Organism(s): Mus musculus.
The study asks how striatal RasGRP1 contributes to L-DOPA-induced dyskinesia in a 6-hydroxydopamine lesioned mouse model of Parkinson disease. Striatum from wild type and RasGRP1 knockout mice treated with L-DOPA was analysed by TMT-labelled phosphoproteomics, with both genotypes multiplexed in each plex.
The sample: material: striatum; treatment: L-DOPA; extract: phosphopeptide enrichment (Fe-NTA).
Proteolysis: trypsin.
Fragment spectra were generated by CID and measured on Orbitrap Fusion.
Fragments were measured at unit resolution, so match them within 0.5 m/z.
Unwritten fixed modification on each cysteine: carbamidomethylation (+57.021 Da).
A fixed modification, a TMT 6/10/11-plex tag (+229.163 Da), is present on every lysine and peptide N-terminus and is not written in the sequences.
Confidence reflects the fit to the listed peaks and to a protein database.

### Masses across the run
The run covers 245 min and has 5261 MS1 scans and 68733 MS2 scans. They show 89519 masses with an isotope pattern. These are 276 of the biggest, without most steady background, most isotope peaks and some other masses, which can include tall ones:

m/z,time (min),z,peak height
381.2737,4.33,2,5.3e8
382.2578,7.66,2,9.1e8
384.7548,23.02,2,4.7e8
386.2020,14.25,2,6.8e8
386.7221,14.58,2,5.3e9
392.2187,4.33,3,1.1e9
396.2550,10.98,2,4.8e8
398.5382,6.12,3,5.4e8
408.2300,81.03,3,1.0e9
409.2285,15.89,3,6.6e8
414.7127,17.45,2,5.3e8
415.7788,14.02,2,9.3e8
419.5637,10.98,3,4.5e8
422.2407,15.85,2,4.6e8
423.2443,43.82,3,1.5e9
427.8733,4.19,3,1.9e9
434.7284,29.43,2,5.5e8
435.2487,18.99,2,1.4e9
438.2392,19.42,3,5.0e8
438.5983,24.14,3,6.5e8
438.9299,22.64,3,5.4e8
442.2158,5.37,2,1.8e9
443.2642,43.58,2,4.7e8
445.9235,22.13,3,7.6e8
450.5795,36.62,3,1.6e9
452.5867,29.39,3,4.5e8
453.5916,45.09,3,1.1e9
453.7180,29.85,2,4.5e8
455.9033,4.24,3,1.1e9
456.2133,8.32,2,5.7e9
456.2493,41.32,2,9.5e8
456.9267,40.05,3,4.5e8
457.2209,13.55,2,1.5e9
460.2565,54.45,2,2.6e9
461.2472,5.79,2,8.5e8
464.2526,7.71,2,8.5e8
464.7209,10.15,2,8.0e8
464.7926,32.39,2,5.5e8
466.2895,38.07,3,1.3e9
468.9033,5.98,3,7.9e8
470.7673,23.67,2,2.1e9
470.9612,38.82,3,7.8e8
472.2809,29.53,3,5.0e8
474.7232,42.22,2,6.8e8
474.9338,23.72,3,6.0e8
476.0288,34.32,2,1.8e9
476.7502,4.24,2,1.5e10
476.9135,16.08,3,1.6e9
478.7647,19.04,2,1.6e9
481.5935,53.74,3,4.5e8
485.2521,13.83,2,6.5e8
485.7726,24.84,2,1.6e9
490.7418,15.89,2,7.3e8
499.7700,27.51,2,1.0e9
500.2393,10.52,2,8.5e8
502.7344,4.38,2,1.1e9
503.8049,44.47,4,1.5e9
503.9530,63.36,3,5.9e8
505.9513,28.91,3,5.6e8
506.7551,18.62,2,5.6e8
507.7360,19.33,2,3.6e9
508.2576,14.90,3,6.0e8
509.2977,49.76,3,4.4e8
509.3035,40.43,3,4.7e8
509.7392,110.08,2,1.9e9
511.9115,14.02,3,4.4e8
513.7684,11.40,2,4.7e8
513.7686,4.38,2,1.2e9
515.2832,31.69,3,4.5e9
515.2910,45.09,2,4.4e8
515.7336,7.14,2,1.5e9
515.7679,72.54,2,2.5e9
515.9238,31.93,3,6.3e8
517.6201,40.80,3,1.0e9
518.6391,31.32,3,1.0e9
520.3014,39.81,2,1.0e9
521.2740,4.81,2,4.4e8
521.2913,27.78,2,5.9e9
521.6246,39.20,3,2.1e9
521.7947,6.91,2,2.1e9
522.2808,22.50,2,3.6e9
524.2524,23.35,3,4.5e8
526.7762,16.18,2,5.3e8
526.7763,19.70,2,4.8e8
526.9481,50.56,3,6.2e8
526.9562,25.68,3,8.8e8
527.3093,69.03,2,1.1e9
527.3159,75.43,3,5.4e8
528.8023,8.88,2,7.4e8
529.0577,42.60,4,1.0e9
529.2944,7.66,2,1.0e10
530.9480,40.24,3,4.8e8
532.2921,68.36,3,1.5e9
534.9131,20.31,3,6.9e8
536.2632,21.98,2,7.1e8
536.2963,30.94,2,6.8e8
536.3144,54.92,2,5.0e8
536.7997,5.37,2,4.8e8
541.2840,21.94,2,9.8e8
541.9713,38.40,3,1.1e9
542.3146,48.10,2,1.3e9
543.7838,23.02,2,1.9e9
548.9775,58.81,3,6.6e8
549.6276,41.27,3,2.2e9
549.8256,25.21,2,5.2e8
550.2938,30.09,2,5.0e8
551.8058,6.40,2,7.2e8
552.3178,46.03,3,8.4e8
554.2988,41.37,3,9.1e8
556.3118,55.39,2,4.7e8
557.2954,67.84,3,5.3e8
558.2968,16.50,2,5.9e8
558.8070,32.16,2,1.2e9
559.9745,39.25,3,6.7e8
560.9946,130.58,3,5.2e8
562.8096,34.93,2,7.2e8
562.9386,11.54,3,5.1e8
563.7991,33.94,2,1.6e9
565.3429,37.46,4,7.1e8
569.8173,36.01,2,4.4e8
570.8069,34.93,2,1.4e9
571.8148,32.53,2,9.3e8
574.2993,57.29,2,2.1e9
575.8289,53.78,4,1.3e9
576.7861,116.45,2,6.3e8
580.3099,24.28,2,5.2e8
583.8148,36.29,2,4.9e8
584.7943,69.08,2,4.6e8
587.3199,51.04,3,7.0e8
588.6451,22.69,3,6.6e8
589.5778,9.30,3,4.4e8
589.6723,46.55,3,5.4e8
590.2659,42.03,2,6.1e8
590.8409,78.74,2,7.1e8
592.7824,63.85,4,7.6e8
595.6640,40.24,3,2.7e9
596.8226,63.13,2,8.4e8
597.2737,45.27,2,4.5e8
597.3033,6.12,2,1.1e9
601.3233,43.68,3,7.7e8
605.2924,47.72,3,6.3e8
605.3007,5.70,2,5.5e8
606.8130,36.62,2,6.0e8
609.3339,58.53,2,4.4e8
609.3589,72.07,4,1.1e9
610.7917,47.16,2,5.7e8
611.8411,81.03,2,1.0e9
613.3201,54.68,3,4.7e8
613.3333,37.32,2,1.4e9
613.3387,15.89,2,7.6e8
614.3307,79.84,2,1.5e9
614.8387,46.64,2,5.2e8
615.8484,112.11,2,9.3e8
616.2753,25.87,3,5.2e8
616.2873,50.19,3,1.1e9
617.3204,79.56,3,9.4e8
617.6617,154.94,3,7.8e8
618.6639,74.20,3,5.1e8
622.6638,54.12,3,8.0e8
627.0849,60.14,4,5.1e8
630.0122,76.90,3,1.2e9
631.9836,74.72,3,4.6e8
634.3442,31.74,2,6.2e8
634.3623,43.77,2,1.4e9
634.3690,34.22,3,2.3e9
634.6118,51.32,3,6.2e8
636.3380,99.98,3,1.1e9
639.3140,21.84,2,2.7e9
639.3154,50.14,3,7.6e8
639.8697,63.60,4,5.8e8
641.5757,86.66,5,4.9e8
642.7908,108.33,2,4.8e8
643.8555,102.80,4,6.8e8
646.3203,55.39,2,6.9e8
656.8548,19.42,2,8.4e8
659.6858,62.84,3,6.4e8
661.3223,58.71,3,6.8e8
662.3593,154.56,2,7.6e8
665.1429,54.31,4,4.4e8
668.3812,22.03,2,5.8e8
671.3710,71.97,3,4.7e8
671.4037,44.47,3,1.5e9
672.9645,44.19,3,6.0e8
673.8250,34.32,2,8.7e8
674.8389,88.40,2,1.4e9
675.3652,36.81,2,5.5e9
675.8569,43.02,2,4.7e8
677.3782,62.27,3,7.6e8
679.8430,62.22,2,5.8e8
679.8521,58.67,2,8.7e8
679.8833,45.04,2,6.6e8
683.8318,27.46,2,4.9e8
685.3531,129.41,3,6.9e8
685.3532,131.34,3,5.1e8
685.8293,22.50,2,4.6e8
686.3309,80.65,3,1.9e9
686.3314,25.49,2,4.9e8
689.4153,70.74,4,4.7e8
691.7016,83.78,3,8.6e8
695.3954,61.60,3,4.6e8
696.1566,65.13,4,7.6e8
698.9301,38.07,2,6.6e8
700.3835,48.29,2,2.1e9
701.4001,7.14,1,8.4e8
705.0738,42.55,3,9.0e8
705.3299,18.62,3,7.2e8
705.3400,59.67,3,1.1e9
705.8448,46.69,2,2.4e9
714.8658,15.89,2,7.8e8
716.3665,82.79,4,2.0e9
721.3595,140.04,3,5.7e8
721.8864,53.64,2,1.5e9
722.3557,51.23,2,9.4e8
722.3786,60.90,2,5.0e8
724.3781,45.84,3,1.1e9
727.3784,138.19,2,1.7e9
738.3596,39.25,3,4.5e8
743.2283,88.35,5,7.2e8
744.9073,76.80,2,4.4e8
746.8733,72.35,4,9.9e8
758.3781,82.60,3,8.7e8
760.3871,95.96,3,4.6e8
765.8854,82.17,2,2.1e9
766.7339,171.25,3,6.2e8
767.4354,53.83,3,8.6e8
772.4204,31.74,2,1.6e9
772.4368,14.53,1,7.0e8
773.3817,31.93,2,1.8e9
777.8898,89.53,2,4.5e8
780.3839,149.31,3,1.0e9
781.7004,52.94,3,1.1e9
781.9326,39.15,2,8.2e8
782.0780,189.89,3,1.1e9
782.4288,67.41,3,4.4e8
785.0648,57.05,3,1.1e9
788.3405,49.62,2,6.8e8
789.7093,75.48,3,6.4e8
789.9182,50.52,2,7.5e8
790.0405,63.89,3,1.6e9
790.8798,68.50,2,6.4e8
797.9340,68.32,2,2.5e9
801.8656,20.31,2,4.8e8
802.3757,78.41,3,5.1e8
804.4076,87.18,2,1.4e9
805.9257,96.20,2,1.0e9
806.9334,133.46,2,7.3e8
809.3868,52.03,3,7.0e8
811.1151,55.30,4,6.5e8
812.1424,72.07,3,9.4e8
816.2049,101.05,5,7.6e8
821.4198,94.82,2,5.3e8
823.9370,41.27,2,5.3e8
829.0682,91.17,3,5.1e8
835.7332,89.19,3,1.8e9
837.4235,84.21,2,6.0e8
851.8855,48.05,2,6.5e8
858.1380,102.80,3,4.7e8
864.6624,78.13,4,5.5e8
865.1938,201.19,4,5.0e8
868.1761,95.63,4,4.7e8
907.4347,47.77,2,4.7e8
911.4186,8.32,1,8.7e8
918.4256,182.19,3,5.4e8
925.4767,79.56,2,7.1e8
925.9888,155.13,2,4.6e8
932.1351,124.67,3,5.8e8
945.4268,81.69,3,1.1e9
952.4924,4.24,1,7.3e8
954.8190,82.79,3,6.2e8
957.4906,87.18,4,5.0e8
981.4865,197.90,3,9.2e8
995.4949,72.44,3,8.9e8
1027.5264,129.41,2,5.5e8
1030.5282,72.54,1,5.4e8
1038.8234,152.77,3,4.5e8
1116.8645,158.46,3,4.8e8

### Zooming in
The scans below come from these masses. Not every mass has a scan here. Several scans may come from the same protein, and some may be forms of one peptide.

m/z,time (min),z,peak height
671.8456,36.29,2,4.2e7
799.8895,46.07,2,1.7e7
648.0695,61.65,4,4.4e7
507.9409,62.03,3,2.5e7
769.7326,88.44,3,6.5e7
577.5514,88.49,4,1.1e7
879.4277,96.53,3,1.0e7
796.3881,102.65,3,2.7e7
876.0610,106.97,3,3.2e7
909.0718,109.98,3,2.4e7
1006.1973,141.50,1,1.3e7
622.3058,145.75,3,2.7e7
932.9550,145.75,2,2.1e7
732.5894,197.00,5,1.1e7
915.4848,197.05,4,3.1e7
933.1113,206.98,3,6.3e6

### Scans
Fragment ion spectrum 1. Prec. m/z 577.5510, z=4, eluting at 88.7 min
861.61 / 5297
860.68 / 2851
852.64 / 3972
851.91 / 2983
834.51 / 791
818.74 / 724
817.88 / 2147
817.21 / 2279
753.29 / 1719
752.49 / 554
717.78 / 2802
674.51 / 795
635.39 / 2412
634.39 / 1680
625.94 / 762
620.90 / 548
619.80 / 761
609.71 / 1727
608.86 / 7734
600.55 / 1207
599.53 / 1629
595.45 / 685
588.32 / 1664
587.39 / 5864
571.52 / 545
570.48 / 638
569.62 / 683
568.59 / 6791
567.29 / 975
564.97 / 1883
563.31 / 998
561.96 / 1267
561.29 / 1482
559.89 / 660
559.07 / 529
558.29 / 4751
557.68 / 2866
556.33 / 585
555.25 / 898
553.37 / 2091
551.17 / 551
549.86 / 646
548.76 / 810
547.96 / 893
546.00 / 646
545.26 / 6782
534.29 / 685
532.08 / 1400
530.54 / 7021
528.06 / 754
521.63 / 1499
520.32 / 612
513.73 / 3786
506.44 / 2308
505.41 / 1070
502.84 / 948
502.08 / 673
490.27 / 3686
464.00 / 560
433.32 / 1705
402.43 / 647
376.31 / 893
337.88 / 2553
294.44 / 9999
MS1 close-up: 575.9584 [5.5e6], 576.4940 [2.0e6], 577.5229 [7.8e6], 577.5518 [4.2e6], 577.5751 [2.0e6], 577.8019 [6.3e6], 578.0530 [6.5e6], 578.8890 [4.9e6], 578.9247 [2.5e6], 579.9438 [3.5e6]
Matched peaks: 376.31 [y1], 433.32 [y2], 490.27 [y3], 337.88 [y5(2+)], 561.29 [y9(2+)], 717.78 [b9(2+)], 753.29 [b10(2+)], 817.88 [b11(2+)], 545.26 [b7-H3PO4(2+)], 294.44 [b1(2+) or y4(2+)], 587.39 [y4 or b1], 851.91 [b12-H2O(2+) or y15-H2O(2+)], 553.37 [p-H3PO4(4+)]
Proposed peptide: KDSGSS[Phospho]SVFAESPGGK [doubtful] or KDSGSSS[Phospho]VFAESPGGK [doubtful] or KDSGS[Phospho]SSVFAESPGGK [doubtful] or KDS[Phospho]GSSSVFAESPGGK [doubtful]
From: SRC kinase signaling inhibitor 1 (Srcin1, Q9QWI6)

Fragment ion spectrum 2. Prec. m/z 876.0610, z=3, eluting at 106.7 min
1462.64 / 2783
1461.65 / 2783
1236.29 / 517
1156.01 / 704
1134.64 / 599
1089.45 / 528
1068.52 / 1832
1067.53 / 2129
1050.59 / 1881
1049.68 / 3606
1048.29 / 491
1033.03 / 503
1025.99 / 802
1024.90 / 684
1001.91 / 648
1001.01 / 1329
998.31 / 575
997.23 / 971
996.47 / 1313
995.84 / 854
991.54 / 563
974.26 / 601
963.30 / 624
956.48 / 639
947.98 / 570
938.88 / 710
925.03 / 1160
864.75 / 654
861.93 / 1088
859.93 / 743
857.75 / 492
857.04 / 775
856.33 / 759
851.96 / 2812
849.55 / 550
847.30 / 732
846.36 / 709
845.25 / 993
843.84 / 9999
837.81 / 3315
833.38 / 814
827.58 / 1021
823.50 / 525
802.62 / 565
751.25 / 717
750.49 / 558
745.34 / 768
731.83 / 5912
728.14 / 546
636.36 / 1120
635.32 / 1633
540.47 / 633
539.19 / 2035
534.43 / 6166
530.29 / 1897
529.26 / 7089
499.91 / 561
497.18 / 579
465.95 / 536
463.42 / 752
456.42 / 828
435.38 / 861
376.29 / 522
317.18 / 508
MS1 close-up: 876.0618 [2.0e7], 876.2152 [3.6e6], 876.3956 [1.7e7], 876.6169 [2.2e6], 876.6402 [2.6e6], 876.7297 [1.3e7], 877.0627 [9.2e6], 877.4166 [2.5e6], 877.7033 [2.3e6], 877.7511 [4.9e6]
Matched peaks: 435.38 [y3], 635.32 [y5], 750.49 [y6], 1461.65 [y13], 731.83 [y13(2+)], 1001.01 [y17(2+)], 1049.68 [y18(2+)], 317.18 [b1], 529.26 [b3], 456.42 [b6(2+)], 499.91 [b7(2+)], 802.62 [b12(2+)], 938.88 [b15(2+)], 996.47 [b16(2+)], 847.30 [y7-H2O], 1067.53 [b8-H3PO4], 534.43 [b8-H3PO4(2+)], 843.84 [p-H3PO4(3+)], 530.29 [b3 iso1], 1068.52 [b8-H3PO4 iso1]
Proposed peptide: SPDPERSS[Phospho]PPMLSADDAEYPR [fairly confident] or SPDPERSSPPMLS[Phospho]ADDAEYPR [doubtful]
From: a variant or close relative of SRC kinase signaling inhibitor 1 (Srcin1, Q9QWI6)

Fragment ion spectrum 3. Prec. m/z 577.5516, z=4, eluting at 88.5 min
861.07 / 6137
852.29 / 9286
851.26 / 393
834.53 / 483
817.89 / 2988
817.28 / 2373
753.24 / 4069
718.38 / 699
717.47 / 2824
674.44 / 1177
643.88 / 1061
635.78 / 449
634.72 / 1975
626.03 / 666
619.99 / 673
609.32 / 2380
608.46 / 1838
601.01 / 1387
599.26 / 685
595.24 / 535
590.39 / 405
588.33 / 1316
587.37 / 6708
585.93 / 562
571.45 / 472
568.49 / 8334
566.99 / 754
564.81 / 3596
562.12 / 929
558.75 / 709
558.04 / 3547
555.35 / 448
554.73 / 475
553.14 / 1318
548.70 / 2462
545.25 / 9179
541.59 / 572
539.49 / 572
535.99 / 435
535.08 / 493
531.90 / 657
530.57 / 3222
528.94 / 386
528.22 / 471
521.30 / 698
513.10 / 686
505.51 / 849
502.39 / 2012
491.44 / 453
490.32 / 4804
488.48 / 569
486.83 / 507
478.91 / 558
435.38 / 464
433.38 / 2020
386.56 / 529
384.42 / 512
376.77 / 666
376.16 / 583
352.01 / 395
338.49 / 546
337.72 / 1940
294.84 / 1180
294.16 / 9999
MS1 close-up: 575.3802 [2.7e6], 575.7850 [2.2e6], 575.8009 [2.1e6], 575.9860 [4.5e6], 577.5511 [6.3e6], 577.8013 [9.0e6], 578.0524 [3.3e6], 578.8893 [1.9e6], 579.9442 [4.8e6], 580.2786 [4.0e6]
Matched peaks: 376.16 [y1], 433.38 [y2], 490.32 [y3], 674.44 [y5], 337.72 [y5(2+)], 643.88 [b8(2+)], 717.47 [b9(2+)], 753.24 [b10(2+)], 817.89 [b11(2+)], 545.25 [b7-H3PO4(2+)], 634.72 [b8-H2O(2+)], 294.16 [b1(2+) or y4(2+)], 587.37 [y4 or b1], 861.07 [y15(2+) or b12(2+)], 553.14 [p-H3PO4(4+)], 491.44 [y3 iso1]
Proposed peptide: KDSGSS[Phospho]SVFAESPGGK [tentative] or KDS[Phospho]GSSSVFAESPGGK [doubtful] or KDSGS[Phospho]SSVFAESPGGK [doubtful] or KDSGSSS[Phospho]VFAESPGGK [doubtful]
From: SRC kinase signaling inhibitor 1 (Srcin1, Q9QWI6)

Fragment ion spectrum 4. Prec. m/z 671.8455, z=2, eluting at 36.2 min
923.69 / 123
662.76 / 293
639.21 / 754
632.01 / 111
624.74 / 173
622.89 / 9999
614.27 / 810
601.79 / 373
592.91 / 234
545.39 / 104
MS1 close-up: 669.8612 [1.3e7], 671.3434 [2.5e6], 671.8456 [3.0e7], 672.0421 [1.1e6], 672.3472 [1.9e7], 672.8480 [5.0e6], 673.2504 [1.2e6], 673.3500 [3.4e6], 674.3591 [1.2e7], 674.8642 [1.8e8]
Matched peaks: 923.69 [b7-H3PO4], 622.89 [p-H3PO4(2+)], 662.76 [p-H2O(2+)]
Proposed peptide: GS[Phospho]PVRQSFR [tentative] or GSPVRQS[Phospho]FR [doubtful]
From: SRC kinase signaling inhibitor 1 (Srcin1, Q9QWI6), if the peptide is right

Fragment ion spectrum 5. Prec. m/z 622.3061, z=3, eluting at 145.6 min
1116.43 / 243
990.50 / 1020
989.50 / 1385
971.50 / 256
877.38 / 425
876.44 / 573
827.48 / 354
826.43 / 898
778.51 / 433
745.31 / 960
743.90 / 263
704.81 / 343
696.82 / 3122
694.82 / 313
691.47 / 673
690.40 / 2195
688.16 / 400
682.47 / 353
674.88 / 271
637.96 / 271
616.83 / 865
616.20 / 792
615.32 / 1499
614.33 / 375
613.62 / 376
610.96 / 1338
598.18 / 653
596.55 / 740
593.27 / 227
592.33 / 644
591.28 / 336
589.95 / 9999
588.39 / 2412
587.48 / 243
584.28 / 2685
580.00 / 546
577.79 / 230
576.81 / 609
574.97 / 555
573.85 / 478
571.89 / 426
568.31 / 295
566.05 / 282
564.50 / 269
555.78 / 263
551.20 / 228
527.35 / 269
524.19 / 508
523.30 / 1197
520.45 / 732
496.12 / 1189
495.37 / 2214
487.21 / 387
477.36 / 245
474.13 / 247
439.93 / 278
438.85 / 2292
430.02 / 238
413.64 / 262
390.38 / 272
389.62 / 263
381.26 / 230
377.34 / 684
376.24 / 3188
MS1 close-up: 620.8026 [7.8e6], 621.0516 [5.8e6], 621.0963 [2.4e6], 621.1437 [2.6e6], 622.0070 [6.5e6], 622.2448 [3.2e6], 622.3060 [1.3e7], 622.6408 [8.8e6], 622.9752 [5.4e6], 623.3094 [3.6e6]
Matched peaks: 376.24 [y1], 523.30 [y2], 690.40 [y3], 876.44 [y4], 438.85 [y4(2+)], 487.21 [b2], 615.32 [b3], 826.43 [b5], 989.50 [b6], 495.37 [b6(2+)], 588.39 [b7(2+)], 592.33 [y3-H3PO4], 778.51 [y4-H3PO4], 576.81 [y7-H3PO4(2+)], 704.81 [y9-H3PO4(2+)], 971.50 [b6-H2O], 696.82 [b9-H3PO4(2+)], 589.95 [p-H3PO4(3+)], 377.34 [y1 iso1], 524.19 [y2 iso1], 593.27 [y3-H3PO4 iso1], 616.20 [b3 iso1], 691.47 [y3 iso1], 827.48 [b5 iso1], 990.50 [b6 iso1]
Proposed peptide: EQQPNYWS[Phospho]FK [confident]
From: a variant or close relative of SRC kinase signaling inhibitor 1 (Srcin1, Q9QWI6)

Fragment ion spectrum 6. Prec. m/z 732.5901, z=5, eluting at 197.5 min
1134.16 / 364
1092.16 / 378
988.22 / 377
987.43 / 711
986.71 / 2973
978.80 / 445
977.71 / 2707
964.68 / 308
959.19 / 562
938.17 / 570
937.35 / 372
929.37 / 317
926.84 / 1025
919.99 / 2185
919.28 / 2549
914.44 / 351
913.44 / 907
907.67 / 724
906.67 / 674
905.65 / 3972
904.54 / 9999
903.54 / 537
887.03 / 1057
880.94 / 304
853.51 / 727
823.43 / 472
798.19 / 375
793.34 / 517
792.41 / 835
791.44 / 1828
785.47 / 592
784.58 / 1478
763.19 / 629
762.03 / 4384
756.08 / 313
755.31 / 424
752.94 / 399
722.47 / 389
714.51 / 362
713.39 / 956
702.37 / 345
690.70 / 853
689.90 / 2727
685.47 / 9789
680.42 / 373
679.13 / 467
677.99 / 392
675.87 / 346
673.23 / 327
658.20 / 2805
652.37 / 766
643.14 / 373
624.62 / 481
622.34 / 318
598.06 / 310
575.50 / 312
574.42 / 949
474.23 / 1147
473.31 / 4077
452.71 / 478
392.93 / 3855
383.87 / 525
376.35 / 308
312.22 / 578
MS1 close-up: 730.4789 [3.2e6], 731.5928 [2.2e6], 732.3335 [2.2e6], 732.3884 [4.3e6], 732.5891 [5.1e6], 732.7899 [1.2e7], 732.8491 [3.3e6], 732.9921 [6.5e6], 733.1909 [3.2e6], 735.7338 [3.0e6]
Matched peaks: 376.35 [y1], 473.31 [y2], 574.42 [y3], 784.58 [y5], 392.93 [y5(2+)], 887.03 [y23(3+)], 919.28 [y24(3+)], 791.44 [b5], 904.54 [b6], 977.71 [b16(2+)], 986.71 [y17-H3PO4(2+)], 713.39 [p-H3PO4(5+)], 474.23 [y2 iso1], 575.50 [y3 iso1], 785.47 [y5 iso1], 792.41 [b5 iso1], 905.65 [b6 iso1]
Proposed peptide: GLDFEIPPPSPPLNLHELSGPAEGT[Phospho]PLTPK [tentative] or GLDFEIPPPSPPLNLHELS[Phospho]GPAEGTPLTPK [tentative]
From: SRC kinase signaling inhibitor 1 (Srcin1, Q9QWI6)

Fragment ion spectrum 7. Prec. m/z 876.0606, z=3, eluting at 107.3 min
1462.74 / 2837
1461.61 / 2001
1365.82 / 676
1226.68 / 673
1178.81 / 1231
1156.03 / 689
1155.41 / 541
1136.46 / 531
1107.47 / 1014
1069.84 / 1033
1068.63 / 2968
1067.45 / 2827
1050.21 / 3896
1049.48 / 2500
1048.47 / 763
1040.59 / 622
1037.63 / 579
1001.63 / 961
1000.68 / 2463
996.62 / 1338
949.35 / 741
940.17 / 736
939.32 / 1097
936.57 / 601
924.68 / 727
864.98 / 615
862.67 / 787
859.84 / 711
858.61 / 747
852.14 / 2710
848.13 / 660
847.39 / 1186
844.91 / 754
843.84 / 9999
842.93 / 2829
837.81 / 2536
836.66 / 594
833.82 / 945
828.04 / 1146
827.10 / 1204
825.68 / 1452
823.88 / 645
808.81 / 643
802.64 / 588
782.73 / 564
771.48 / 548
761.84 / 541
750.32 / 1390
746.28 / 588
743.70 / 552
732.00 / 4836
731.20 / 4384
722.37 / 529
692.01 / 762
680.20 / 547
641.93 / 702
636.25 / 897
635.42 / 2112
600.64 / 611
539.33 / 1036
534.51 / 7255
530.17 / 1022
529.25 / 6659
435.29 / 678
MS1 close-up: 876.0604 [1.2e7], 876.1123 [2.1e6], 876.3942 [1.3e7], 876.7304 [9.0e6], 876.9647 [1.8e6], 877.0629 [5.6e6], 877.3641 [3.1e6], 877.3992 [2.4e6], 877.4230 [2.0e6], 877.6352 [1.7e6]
Same precursor as scan 2. Recurring here: that scan's b12(2+), b15(2+), b16(2+), y3, y5, y6, y13 and y18(2+).
Matched peaks: 435.29 [y3], 635.42 [y5], 750.32 [y6], 1136.46 [y10], 1461.61 [y13], 731.20 [y13(2+)], 858.61 [y15(2+)], 1049.48 [y18(2+)], 1155.41 [y20(2+)], 529.25 [b3], 680.20 [b10(2+)], 802.64 [b12(2+)], 939.32 [b15(2+)], 996.62 [b16(2+)], 1226.68 [b20(2+)], 847.39 [y7-H2O], 722.37 [y13-H2O(2+)], 1067.45 [b8-H3PO4], 534.51 [b8-H3PO4(2+)], 1000.68 [y18-H3PO4(2+) or y17(2+)], 843.84 [p-H3PO4(3+)], 530.17 [b3 iso1], 636.25 [y5 iso1]
Proposed peptide: SPDPERSS[Phospho]PPMLSADDAEYPR [fairly confident] or SPDPERS[Phospho]SPPMLSADDAEYPR [doubtful]
From: a variant or close relative of SRC kinase signaling inhibitor 1 (Srcin1, Q9QWI6)

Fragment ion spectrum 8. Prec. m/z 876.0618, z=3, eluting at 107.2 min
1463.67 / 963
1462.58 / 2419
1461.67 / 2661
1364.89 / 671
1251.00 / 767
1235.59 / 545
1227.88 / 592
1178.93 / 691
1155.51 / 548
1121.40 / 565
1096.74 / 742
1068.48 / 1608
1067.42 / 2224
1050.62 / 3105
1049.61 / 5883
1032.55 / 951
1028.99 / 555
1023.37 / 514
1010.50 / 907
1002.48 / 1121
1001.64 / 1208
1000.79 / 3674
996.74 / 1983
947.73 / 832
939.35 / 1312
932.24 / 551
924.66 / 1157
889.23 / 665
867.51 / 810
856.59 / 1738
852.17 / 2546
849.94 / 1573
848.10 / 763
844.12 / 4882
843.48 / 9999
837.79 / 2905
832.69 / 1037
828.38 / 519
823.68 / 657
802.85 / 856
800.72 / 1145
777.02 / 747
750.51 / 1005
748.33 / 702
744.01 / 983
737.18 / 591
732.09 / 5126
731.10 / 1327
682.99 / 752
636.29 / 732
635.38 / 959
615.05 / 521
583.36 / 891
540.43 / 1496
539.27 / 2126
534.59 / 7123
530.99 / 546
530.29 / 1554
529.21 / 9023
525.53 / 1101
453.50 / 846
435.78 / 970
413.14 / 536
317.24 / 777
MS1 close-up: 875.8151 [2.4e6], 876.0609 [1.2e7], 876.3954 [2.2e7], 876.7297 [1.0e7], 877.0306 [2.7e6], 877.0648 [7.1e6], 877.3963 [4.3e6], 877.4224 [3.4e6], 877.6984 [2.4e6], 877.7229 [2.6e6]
Same precursor as scan 2 and at about the same time. The peaks in common include that scan's b12(2+), b15(2+), b16(2+), y5, y6, y13, y17(2+) and y18(2+).
Matched peaks: 635.38 [y5], 750.51 [y6], 1023.37 [y9], 682.99 [y12(2+)], 1461.67 [y13], 1000.79 [y17(2+)], 1049.61 [y18(2+)], 1155.51 [y20(2+)], 317.24 [b1], 529.21 [b3], 802.85 [b12(2+)], 939.35 [b15(2+)], 996.74 [b16(2+)], 1096.74 [b18(2+)], 1067.42 [b8-H3PO4], 534.59 [b8-H3PO4(2+)], 832.69 [b14-H3PO4(2+)], 947.73 [b16-H3PO4(2+)], 843.48 [p-H3PO4(3+)], 530.29 [b3 iso1], 1068.48 [b8-H3PO4 iso1], 1462.58 [y13 iso1]
Proposed peptide: SPDPERSS[Phospho]PPMLSADDAEYPR [leaning] or SPDPERS[Phospho]SPPMLSADDAEYPR [doubtful]
From: a variant or close relative of SRC kinase signaling inhibitor 1 (Srcin1, Q9QWI6)

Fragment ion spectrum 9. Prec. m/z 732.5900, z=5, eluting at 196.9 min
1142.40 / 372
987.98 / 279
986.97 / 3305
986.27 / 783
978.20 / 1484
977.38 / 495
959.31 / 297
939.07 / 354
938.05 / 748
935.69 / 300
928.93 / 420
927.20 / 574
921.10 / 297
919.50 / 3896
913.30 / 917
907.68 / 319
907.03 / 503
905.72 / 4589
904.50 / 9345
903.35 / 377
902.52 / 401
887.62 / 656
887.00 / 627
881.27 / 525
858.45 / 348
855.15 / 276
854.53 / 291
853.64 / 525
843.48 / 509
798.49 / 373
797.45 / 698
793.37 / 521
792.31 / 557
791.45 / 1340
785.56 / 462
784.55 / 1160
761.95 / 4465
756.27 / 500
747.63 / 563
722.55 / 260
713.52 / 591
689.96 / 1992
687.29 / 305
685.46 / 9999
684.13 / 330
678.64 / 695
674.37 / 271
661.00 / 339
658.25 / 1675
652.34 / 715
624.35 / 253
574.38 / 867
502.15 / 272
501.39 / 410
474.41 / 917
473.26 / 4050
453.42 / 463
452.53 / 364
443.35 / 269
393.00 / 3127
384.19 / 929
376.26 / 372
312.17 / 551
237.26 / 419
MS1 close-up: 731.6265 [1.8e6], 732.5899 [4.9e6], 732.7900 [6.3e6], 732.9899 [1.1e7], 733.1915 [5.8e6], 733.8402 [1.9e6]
Matched peaks: 376.26 [y1], 473.26 [y2], 574.38 [y3], 784.55 [y5], 393.00 [y5(2+)], 919.50 [y24(3+)], 791.45 [b5], 904.50 [b6], 658.25 [y17-H3PO4(3+)], 474.41 [y2 iso1], 785.56 [y5 iso1], 792.31 [b5 iso1]
Proposed peptide: GLDFEIPPPSPPLNLHELS[Phospho]GPAEGTPLTPK [tentative] or GLDFEIPPPS[Phospho]PPLNLHELSGPAEGTPLTPK [doubtful] or GLDFEIPPPSPPLNLHELSGPAEGT[Phospho]PLTPK [doubtful]
From: SRC kinase signaling inhibitor 1 (Srcin1, Q9QWI6)

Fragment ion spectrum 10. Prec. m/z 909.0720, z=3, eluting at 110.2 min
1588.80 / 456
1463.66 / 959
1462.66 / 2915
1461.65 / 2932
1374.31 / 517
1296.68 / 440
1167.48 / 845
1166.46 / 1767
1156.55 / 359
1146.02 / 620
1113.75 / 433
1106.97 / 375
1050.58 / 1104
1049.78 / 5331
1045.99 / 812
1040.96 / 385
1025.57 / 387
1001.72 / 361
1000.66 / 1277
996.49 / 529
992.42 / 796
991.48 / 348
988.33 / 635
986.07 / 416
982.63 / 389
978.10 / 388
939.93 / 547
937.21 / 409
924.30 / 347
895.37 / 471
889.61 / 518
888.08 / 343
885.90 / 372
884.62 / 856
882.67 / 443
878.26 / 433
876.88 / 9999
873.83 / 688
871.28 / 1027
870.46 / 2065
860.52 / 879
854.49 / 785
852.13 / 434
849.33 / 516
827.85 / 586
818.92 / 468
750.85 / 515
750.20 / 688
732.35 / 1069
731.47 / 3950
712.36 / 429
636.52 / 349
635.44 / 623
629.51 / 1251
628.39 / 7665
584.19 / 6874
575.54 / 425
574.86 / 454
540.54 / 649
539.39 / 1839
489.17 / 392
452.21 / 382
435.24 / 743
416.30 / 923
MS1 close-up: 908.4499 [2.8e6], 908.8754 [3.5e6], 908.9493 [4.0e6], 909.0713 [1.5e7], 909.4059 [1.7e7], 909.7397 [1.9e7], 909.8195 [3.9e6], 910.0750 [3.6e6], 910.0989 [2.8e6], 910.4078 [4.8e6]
Matched peaks: 435.24 [y3], 635.44 [y5], 1461.65 [y13], 731.47 [y13(2+)], 1049.78 [y18(2+)], 416.30 [b2], 628.39 [b4], 854.49 [b6], 852.13 [b13(2+)], 895.37 [b14(2+)], 1045.99 [b17(2+)], 1146.02 [b19(2+)], 1000.66 [y18-H3PO4(2+)], 584.19 [b9-H3PO4(2+)], 876.88 [p-H3PO4(3+)], 629.51 [b4 iso1], 1462.66 [y13 iso1]
Proposed peptide: GEPDPERSS[Phospho]PPMLSADDAEYPR [leaning] or GEPDPERS[Phospho]SPPMLSADDAEYPR [doubtful]
From: SRC kinase signaling inhibitor 1 (Srcin1, Q9QWI6)

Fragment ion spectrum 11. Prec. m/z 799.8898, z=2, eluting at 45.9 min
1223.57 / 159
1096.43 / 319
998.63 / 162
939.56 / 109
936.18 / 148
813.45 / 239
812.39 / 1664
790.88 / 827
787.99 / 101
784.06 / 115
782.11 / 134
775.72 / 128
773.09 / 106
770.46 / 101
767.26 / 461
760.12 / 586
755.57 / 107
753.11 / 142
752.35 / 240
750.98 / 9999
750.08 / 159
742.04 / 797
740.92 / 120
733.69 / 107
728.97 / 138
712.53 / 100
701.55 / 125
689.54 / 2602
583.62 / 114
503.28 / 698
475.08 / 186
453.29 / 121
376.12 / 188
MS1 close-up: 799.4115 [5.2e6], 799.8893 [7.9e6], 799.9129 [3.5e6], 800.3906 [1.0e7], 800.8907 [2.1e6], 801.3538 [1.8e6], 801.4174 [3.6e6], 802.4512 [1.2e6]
Matched peaks: 689.54 [y4], 1096.43 [y7], 503.28 [b3], 812.39 [b6-H3PO4], 750.98 [p-H3PO4(2+)], 790.88 [p-H2O(2+)], 813.45 [b6-H3PO4 iso1]
Proposed peptide: GSEPET[Phospho]PSEK [leaning] or GSEPETPS[Phospho]EK [doubtful]
From: SRC kinase signaling inhibitor 1 (Srcin1, Q9QWI6)

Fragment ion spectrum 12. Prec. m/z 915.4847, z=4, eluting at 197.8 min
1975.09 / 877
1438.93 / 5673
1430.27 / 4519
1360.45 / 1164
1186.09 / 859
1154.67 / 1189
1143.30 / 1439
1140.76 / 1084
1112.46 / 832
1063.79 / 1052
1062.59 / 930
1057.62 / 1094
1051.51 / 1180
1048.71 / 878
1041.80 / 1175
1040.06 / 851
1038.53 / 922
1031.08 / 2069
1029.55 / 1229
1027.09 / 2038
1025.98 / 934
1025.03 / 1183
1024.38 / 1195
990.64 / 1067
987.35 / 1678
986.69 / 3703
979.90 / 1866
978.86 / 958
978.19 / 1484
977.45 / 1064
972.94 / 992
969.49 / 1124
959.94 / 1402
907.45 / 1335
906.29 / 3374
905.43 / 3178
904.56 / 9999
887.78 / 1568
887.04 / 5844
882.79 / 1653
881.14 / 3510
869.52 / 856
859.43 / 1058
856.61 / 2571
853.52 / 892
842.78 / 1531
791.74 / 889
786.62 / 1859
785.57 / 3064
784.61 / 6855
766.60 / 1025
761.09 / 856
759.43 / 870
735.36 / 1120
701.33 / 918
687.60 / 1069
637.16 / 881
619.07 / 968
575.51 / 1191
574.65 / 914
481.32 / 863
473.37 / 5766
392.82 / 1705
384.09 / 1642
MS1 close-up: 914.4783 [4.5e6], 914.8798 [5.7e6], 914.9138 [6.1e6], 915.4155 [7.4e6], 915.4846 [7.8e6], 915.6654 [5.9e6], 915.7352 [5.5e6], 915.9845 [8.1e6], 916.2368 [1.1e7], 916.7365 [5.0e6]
Matched peaks: 473.37 [y2], 574.65 [y3], 687.60 [y4], 784.61 [y5], 392.82 [y5(2+)], 853.52 [y14(2+)], 978.86 [y16(2+)], 1140.76 [y19(2+)], 761.09 [y19(3+)], 887.04 [y23(3+)], 904.56 [b6], 977.45 [b16(2+)], 766.60 [y5-H2O], 986.69 [y17-H3PO4(2+)], 785.57 [y5 iso1], 905.43 [b6 iso1]
Proposed peptide: GLDFEIPPPSPPLNLHELSGPAEGT[Phospho]PLTPK [tentative] or GLDFEIPPPSPPLNLHELS[Phospho]GPAEGTPLTPK [doubtful]
From: SRC kinase signaling inhibitor 1 (Srcin1, Q9QWI6)

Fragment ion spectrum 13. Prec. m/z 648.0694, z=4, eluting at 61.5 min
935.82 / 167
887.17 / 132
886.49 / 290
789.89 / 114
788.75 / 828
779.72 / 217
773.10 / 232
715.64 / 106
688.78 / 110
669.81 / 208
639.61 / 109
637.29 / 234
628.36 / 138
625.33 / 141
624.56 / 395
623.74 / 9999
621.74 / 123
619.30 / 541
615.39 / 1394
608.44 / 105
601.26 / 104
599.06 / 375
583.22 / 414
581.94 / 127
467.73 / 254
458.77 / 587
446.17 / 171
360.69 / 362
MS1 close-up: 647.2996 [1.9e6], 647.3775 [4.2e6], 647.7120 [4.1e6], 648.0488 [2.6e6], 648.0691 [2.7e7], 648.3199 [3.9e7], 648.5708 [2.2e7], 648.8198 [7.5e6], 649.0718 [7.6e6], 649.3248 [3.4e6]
Matched peaks: 583.22 [y5], 360.69 [y6(2+)], 467.73 [b7(2+)], 669.81 [b17(3+)], 788.75 [b14-H3PO4(2+)], 623.74 [p-H3PO4(4+)]
Proposed peptide: LSYAGGRPPSYAGS[Phospho]PVHHAAER [leaning] or LSYAGGRPPS[Phospho]YAGSPVHHAAER [doubtful]
From: SRC kinase signaling inhibitor 1 (Srcin1, Q9QWI6)

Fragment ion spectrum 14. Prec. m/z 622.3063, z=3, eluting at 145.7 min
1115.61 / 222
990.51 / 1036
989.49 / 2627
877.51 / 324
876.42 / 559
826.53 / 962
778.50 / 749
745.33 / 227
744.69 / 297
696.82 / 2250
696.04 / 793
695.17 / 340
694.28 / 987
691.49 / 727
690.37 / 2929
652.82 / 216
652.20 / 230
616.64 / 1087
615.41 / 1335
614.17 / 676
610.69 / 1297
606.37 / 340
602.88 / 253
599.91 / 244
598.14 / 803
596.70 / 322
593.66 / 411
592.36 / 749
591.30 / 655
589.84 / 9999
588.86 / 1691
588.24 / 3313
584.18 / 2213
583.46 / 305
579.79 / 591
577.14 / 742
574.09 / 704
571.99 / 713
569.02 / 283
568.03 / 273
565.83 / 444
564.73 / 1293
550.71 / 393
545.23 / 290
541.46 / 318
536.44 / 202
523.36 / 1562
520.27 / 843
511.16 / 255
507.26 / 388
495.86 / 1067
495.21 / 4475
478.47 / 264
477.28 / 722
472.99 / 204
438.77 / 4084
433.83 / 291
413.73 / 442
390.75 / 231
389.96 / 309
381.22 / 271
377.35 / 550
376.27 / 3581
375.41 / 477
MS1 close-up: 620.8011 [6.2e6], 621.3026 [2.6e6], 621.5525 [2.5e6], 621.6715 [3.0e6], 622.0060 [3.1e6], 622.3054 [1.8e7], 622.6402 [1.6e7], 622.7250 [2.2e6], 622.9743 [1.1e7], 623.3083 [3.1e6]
The same precursor as scan 5 and at about the same time. Recurring here: that scan's b6, b6(2+), b7(2+), y1, y2, y3, y4 and y4(2+).
Matched peaks: 376.27 [y1], 523.36 [y2], 690.37 [y3], 876.42 [y4], 438.77 [y4(2+)], 520.27 [y5(2+)], 615.41 [b3], 826.53 [b5], 413.73 [b5(2+)], 989.49 [b6], 495.21 [b6(2+)], 588.24 [b7(2+)], 592.36 [y3-H3PO4], 778.50 [y4-H3PO4], 696.82 [b9-H3PO4(2+)], 589.84 [p-H3PO4(3+)], 377.35 [y1 iso1], 691.49 [y3 iso1], 877.51 [y4 iso1], 990.51 [b6 iso1]
Proposed peptide: EQQPNYWS[Phospho]FK [confident]
From: a variant or close relative of SRC kinase signaling inhibitor 1 (Srcin1, Q9QWI6)

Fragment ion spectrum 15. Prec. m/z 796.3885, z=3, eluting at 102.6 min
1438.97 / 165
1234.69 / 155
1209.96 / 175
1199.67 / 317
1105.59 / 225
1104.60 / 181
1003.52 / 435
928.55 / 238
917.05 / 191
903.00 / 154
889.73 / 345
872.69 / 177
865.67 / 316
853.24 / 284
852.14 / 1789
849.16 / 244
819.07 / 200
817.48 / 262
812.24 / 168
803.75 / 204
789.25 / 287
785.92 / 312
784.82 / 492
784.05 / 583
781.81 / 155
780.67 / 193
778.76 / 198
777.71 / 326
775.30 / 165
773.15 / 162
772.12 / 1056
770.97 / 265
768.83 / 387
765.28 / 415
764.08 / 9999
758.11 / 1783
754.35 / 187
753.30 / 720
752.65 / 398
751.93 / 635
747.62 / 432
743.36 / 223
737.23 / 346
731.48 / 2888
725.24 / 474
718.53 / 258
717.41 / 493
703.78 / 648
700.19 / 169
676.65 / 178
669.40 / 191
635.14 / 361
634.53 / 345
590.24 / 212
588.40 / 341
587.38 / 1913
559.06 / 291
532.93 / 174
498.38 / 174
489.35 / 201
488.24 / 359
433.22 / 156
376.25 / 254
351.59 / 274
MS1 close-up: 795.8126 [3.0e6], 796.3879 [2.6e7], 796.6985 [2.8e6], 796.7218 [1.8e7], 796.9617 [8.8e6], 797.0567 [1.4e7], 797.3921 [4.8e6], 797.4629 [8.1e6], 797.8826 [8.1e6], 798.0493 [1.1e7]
Matched peaks: 376.25 [y1], 717.41 [b9(2+)], 817.48 [b11(2+)], 703.78 [b10-H3PO4(2+)], 587.38 [y4 or b1], 852.14 [b12-H3PO4(2+) or y15-H3PO4(2+)], 764.08 [p-H3PO4(3+)]
Proposed peptide: KDSGSSS[Phospho]VFAES[Phospho]PGGK [doubtful] or KDSGSS[Phospho]SVFAES[Phospho]PGGK [doubtful] or KDSGS[Phospho]SSVFAES[Phospho]PGGK [doubtful] or KDS[Phospho]GSSSVFAES[Phospho]PGGK [doubtful]
From: SRC kinase signaling inhibitor 1 (Srcin1, Q9QWI6)

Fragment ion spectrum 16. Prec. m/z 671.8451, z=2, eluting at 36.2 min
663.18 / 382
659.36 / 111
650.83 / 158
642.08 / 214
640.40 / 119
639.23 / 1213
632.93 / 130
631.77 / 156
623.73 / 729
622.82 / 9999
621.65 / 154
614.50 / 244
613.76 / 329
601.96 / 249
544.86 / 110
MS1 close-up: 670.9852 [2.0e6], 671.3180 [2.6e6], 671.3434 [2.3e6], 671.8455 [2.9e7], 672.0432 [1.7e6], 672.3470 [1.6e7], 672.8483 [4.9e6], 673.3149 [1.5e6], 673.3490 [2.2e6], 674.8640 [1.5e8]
Matched peaks: 622.82 [p-H3PO4(2+)]
Proposed peptide: GS[Phospho]PVRQSFR [tentative] or GSPVRQS[Phospho]FR [doubtful]
From: SRC kinase signaling inhibitor 1 (Srcin1, Q9QWI6), if the peptide is right

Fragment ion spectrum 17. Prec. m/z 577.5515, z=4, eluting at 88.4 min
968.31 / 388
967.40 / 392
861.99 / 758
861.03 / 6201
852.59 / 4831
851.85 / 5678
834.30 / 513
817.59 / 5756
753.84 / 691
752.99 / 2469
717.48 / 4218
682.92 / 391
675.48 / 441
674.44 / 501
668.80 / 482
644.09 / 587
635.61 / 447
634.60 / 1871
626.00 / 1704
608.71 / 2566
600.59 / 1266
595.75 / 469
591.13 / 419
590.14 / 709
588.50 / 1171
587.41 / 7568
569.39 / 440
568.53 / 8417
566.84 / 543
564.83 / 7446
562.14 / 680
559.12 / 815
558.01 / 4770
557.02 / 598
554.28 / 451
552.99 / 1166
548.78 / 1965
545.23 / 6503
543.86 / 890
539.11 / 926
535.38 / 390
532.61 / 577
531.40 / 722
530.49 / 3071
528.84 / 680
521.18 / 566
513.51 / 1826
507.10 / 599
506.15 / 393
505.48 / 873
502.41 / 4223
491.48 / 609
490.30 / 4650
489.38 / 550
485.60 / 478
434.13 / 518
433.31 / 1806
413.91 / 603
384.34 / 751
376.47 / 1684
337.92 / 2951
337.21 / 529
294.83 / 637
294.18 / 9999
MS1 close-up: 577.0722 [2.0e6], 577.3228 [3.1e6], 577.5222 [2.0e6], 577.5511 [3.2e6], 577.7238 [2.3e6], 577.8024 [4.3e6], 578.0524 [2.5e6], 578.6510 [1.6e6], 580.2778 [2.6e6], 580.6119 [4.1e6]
Matched peaks: 376.47 [y1], 433.31 [y2], 490.30 [y3], 337.92 [y5(2+)], 717.48 [b9(2+)], 752.99 [b10(2+)], 817.59 [b11(2+)], 545.23 [b7-H3PO4(2+)], 294.18 [b1(2+) or y4(2+)], 587.41 [y4 or b1], 861.03 [y15(2+) or b12(2+)], 434.13 [y2 iso1], 491.48 [y3 iso1]
Proposed peptide: KDSGS[Phospho]SSVFAESPGGK [doubtful] or KDSGSS[Phospho]SVFAESPGGK [doubtful] or KDS[Phospho]GSSSVFAESPGGK [doubtful] or KDSGSSS[Phospho]VFAESPGGK [doubtful]
From: SRC kinase signaling inhibitor 1 (Srcin1, Q9QWI6)

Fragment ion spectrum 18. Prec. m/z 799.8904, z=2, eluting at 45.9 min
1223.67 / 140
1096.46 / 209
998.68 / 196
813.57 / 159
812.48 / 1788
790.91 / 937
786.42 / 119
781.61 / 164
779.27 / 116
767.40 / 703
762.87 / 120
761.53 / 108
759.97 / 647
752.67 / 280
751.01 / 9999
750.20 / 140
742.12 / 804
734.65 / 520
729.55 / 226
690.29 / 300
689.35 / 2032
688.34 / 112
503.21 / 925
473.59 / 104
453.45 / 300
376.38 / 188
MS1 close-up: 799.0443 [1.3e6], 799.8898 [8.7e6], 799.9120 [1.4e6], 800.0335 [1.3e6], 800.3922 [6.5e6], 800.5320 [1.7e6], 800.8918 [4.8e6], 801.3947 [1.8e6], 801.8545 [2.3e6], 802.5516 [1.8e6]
Matched peaks: 376.38 [y1], 689.35 [y4], 1096.46 [y7], 503.21 [b3], 729.55 [b5], 998.68 [y7-H3PO4], 812.48 [b6-H3PO4], 751.01 [p-H3PO4(2+)], 790.91 [p-H2O(2+)], 690.29 [y4 iso1], 813.57 [b6-H3PO4 iso1]
Proposed peptide: GSEPET[Phospho]PSEK [fairly confident]
From: SRC kinase signaling inhibitor 1 (Srcin1, Q9QWI6)

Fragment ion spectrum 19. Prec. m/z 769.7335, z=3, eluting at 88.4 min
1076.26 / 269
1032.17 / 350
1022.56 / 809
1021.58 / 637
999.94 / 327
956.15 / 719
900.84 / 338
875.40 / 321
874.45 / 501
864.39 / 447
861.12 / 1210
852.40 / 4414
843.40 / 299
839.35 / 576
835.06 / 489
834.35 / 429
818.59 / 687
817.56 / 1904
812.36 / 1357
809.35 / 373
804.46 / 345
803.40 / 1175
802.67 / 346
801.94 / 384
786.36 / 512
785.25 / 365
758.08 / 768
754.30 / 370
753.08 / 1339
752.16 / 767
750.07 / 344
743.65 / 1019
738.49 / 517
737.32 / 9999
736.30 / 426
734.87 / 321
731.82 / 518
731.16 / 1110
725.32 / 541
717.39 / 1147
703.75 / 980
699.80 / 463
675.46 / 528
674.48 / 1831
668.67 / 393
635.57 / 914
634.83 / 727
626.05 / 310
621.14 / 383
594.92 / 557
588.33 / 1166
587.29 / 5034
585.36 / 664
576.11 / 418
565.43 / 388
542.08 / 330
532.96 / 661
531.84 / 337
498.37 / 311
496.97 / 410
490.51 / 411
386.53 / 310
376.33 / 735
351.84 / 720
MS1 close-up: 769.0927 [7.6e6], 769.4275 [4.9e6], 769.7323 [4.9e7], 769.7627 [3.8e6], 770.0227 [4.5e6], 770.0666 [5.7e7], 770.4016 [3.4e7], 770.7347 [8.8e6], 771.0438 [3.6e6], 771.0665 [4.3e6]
Matched peaks: 376.33 [y1], 587.29 [y4], 874.45 [y7], 1021.58 [y8], 731.16 [y12(2+)], 717.39 [b9(2+)], 753.08 [b10(2+)], 817.56 [b11(2+)], 703.75 [b10-H3PO4(2+)], 674.48 [y5 or a2], 803.40 [y6 or y14(2+)], 812.36 [b12-H3PO4(2+) or y15-H3PO4(2+)], 861.12 [b12(2+) or y15(2+)], 737.32 [p-H3PO4(3+)], 588.33 [y4 iso1], 875.40 [y7 iso1]
Proposed peptide: KDSGSS[Phospho]SVFAESPGGK [tentative] or KDSGS[Phospho]SSVFAESPGGK [doubtful] or KDS[Phospho]GSSSVFAESPGGK [doubtful] or KDSGSSS[Phospho]VFAESPGGK [doubtful]
From: SRC kinase signaling inhibitor 1 (Srcin1, Q9QWI6)

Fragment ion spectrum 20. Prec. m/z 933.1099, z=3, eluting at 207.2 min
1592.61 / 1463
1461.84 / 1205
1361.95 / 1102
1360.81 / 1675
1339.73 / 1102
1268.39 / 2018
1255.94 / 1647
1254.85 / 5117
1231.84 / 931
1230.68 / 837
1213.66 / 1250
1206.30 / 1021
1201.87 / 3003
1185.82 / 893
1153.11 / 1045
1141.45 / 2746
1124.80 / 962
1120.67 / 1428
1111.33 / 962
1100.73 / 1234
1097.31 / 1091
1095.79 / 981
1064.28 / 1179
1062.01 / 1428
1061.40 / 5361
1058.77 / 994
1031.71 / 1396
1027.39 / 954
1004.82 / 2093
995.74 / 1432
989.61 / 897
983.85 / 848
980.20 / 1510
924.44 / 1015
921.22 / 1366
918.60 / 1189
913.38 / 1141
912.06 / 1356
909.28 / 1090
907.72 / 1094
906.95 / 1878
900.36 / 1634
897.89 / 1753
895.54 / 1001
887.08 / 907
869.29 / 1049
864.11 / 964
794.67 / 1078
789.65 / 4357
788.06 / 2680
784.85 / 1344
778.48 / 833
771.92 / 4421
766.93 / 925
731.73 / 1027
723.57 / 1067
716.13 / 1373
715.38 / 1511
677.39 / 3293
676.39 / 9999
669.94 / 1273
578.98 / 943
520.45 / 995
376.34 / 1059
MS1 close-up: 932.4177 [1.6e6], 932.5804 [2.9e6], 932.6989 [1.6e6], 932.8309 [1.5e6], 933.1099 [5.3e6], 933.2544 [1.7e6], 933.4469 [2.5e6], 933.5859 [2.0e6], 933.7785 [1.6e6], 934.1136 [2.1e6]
Matched peaks: 676.39 [y6], 789.65 [y7], 918.60 [y8], 989.61 [y9], 1031.71 [b7], 1231.84 [b9], 1360.81 [b10], 1461.84 [b11], 731.73 [b11(2+)], 1061.40 [b17(2+)], 1213.66 [b9-H2O], 788.06 [b12-H2O(2+)], 1100.73 [y10-H2O or b8-H2O], 677.39 [y6 iso1], 1361.95 [b10 iso1]
Proposed peptide: LSY[Phospho]ASAESLETMSEAELPLGFSR [fairly confident] or LS[Phospho]YASAESLETMSEAELPLGFSR [doubtful] or LSYAS[Phospho]AESLETMSEAELPLGFSR [doubtful]
From: SRC kinase signaling inhibitor 1 (Srcin1, Q9QWI6)

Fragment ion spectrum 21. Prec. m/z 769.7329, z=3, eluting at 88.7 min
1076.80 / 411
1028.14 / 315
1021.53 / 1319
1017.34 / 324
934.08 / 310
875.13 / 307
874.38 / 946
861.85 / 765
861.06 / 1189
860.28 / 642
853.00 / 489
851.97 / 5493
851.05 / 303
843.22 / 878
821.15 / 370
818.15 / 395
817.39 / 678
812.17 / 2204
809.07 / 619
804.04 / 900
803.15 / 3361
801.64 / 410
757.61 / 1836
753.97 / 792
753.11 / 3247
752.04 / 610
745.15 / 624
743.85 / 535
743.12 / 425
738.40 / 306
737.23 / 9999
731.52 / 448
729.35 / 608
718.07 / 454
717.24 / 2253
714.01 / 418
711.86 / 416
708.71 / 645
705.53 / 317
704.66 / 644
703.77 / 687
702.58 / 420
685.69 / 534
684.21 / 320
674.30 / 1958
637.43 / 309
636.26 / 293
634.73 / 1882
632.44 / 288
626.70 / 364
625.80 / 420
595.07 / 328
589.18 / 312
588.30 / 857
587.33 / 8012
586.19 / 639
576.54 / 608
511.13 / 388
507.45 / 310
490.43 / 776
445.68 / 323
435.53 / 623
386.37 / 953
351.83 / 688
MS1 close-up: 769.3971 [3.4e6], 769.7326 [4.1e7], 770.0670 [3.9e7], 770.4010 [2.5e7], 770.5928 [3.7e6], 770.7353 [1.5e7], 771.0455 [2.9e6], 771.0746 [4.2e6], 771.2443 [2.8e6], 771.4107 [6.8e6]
Matched peaks: 674.30 [y5], 874.38 [y7], 1021.53 [y8], 803.15 [y14(2+)], 717.24 [b9(2+)], 753.11 [b10(2+)], 817.39 [b11(2+)], 386.37 [b3-H3PO4(2+)], 634.73 [b8-H2O(2+)], 703.77 [b10-H3PO4(2+)], 587.33 [y4 or b1], 812.17 [b12-H3PO4(2+) or y15-H3PO4(2+)], 851.97 [b12-H2O(2+) or y15-H2O(2+)], 861.06 [b12(2+) or y15(2+)], 737.23 [p-H3PO4(3+)]
Proposed peptide: KDS[Phospho]GSSSVFAESPGGK [tentative] or KDSGSS[Phospho]SVFAESPGGK [doubtful] or KDSGS[Phospho]SSVFAESPGGK [doubtful] or KDSGSSS[Phospho]VFAESPGGK [doubtful]
From: SRC kinase signaling inhibitor 1 (Srcin1, Q9QWI6)

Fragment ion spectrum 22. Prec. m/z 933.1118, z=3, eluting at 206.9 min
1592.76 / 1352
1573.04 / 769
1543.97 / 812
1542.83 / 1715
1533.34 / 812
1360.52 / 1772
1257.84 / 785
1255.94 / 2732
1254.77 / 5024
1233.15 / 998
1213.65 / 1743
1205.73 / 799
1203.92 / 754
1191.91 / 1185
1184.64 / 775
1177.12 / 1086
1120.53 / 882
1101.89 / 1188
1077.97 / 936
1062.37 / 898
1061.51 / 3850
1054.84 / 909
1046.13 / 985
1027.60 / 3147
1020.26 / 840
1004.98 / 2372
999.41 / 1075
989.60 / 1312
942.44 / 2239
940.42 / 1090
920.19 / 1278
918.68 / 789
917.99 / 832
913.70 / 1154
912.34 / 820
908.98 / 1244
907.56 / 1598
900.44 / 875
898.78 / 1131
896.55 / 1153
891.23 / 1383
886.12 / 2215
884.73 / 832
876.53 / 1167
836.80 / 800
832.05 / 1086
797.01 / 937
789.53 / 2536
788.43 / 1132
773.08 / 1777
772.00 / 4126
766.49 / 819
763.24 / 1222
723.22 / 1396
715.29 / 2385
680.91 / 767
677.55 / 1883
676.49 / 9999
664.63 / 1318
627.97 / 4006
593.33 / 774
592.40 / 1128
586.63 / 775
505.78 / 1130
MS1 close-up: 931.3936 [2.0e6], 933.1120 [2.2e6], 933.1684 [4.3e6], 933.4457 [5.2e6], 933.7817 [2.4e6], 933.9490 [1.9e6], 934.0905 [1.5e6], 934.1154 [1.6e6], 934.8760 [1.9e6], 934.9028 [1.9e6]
The same precursor as scan 20 and at about the same time. A modification may sit on another residue here, which would move the fragments between the two sites. The peaks in common include that scan's b17(2+), y6, y7, y8 and y9.
Matched peaks: 676.49 [y6], 789.53 [y7], 918.68 [y8], 989.60 [y9], 1205.73 [y11], 1184.64 [y21(2+)], 680.91 [b10(2+)], 1592.76 [b12], 797.01 [b12(2+)], 940.42 [b15(2+)], 1004.98 [b16(2+)], 1061.51 [b17(2+)], 1213.65 [b9-H2O], 677.55 [y6 iso1]
Proposed peptide: LSYAS[Phospho]AESLETMSEAELPLGFSR [tentative] or LSYASAES[Phospho]LETMSEAELPLGFSR [doubtful] or LSY[Phospho]ASAESLETMSEAELPLGFSR [doubtful]
From: SRC kinase signaling inhibitor 1 (Srcin1, Q9QWI6)

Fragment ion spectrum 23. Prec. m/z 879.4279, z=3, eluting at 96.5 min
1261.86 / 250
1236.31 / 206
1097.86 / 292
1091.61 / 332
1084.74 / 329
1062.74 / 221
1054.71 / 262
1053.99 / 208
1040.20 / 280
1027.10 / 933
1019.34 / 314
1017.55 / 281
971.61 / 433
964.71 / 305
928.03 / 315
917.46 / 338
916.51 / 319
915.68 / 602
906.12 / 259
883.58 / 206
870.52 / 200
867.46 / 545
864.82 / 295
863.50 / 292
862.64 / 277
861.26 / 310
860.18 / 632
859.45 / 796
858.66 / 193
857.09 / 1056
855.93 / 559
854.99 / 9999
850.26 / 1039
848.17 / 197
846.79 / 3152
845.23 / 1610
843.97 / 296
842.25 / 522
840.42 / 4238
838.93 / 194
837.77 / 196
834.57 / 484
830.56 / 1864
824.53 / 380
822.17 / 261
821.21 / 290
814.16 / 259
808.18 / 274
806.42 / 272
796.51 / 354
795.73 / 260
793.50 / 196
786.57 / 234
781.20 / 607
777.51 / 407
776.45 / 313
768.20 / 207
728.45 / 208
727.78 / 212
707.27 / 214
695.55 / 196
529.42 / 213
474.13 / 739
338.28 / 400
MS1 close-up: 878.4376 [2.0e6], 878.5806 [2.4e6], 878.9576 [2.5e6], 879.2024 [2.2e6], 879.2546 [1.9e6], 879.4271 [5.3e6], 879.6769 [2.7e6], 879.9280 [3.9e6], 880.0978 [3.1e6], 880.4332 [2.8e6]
Matched peaks: 860.18 [y8], 1027.10 [y9], 842.25 [y8-H2O], 840.42 [b16-H3PO4(2+)], 846.79 [p-H3PO4(3+)], 861.26 [y8 iso1]
Proposed peptide: LADVSAPSGGPPPPHS[Phospho]PYSGPPSR [tentative] or LADVSAPS[Phospho]GGPPPPHSPYSGPPSR [doubtful] or LADVSAPSGGPPPPHSPYS[Phospho]GPPSR [doubtful]
From: SRC kinase signaling inhibitor 1 (Srcin1, Q9QWI6)

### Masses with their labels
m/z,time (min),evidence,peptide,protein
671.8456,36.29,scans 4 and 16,GS[Phospho]PVRQSFR (only a guess),"Srcin1, if the peptide is right"
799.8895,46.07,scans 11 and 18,GSEPET[Phospho]PSEK,Srcin1
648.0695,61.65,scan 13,LSYAGGRPPSYAGS[Phospho]PVHHAAER (site uncertain),Srcin1
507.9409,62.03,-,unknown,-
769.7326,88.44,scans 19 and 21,KDSGSS[Phospho]SVFAESPGGK (site uncertain),Srcin1
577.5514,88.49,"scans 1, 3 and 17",KDSGSS[Phospho]SVFAESPGGK (site uncertain),Srcin1
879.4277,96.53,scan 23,LADVSAPSGGPPPPHS[Phospho]PYSGPPSR (site uncertain),Srcin1
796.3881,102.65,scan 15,KDSGSSS[Phospho]VFAES[Phospho]PGGK (site uncertain),Srcin1
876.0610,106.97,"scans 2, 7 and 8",SPDPERSS[Phospho]PPMLSADDAEYPR (site uncertain),a variant or close relative of Srcin1
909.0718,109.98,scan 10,GEPDPERSS[Phospho]PPMLSADDAEYPR (site uncertain),Srcin1
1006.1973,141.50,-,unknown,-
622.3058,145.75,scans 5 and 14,EQQPNYWS[Phospho]FK,a variant or close relative of Srcin1
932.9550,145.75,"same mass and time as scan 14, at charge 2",EQQPNYWS[Phospho]FK,a variant or close relative of Srcin1
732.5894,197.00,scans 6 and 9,GLDFEIPPPSPPLNLHELSGPAEGT[Phospho]PLTPK (site uncertain),Srcin1
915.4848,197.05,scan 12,GLDFEIPPPSPPLNLHELSGPAEGT[Phospho]PLTPK (site uncertain),Srcin1
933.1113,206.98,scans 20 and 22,LSY[Phospho]ASAESLETMSEAELPLGFSR (site uncertain),Srcin1

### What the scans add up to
- Scans 1, 2, 3, 5, 6, 7, 8, 9, 10, 11, 12, 13, 14, 15, 17, 18, 19, 20, 21, 22 and 23: 9 peptides of SRC kinase signaling inhibitor 1 (Srcin1, Q9QWI6) or of its close relatives. Scans 4 and 16 may belong here too.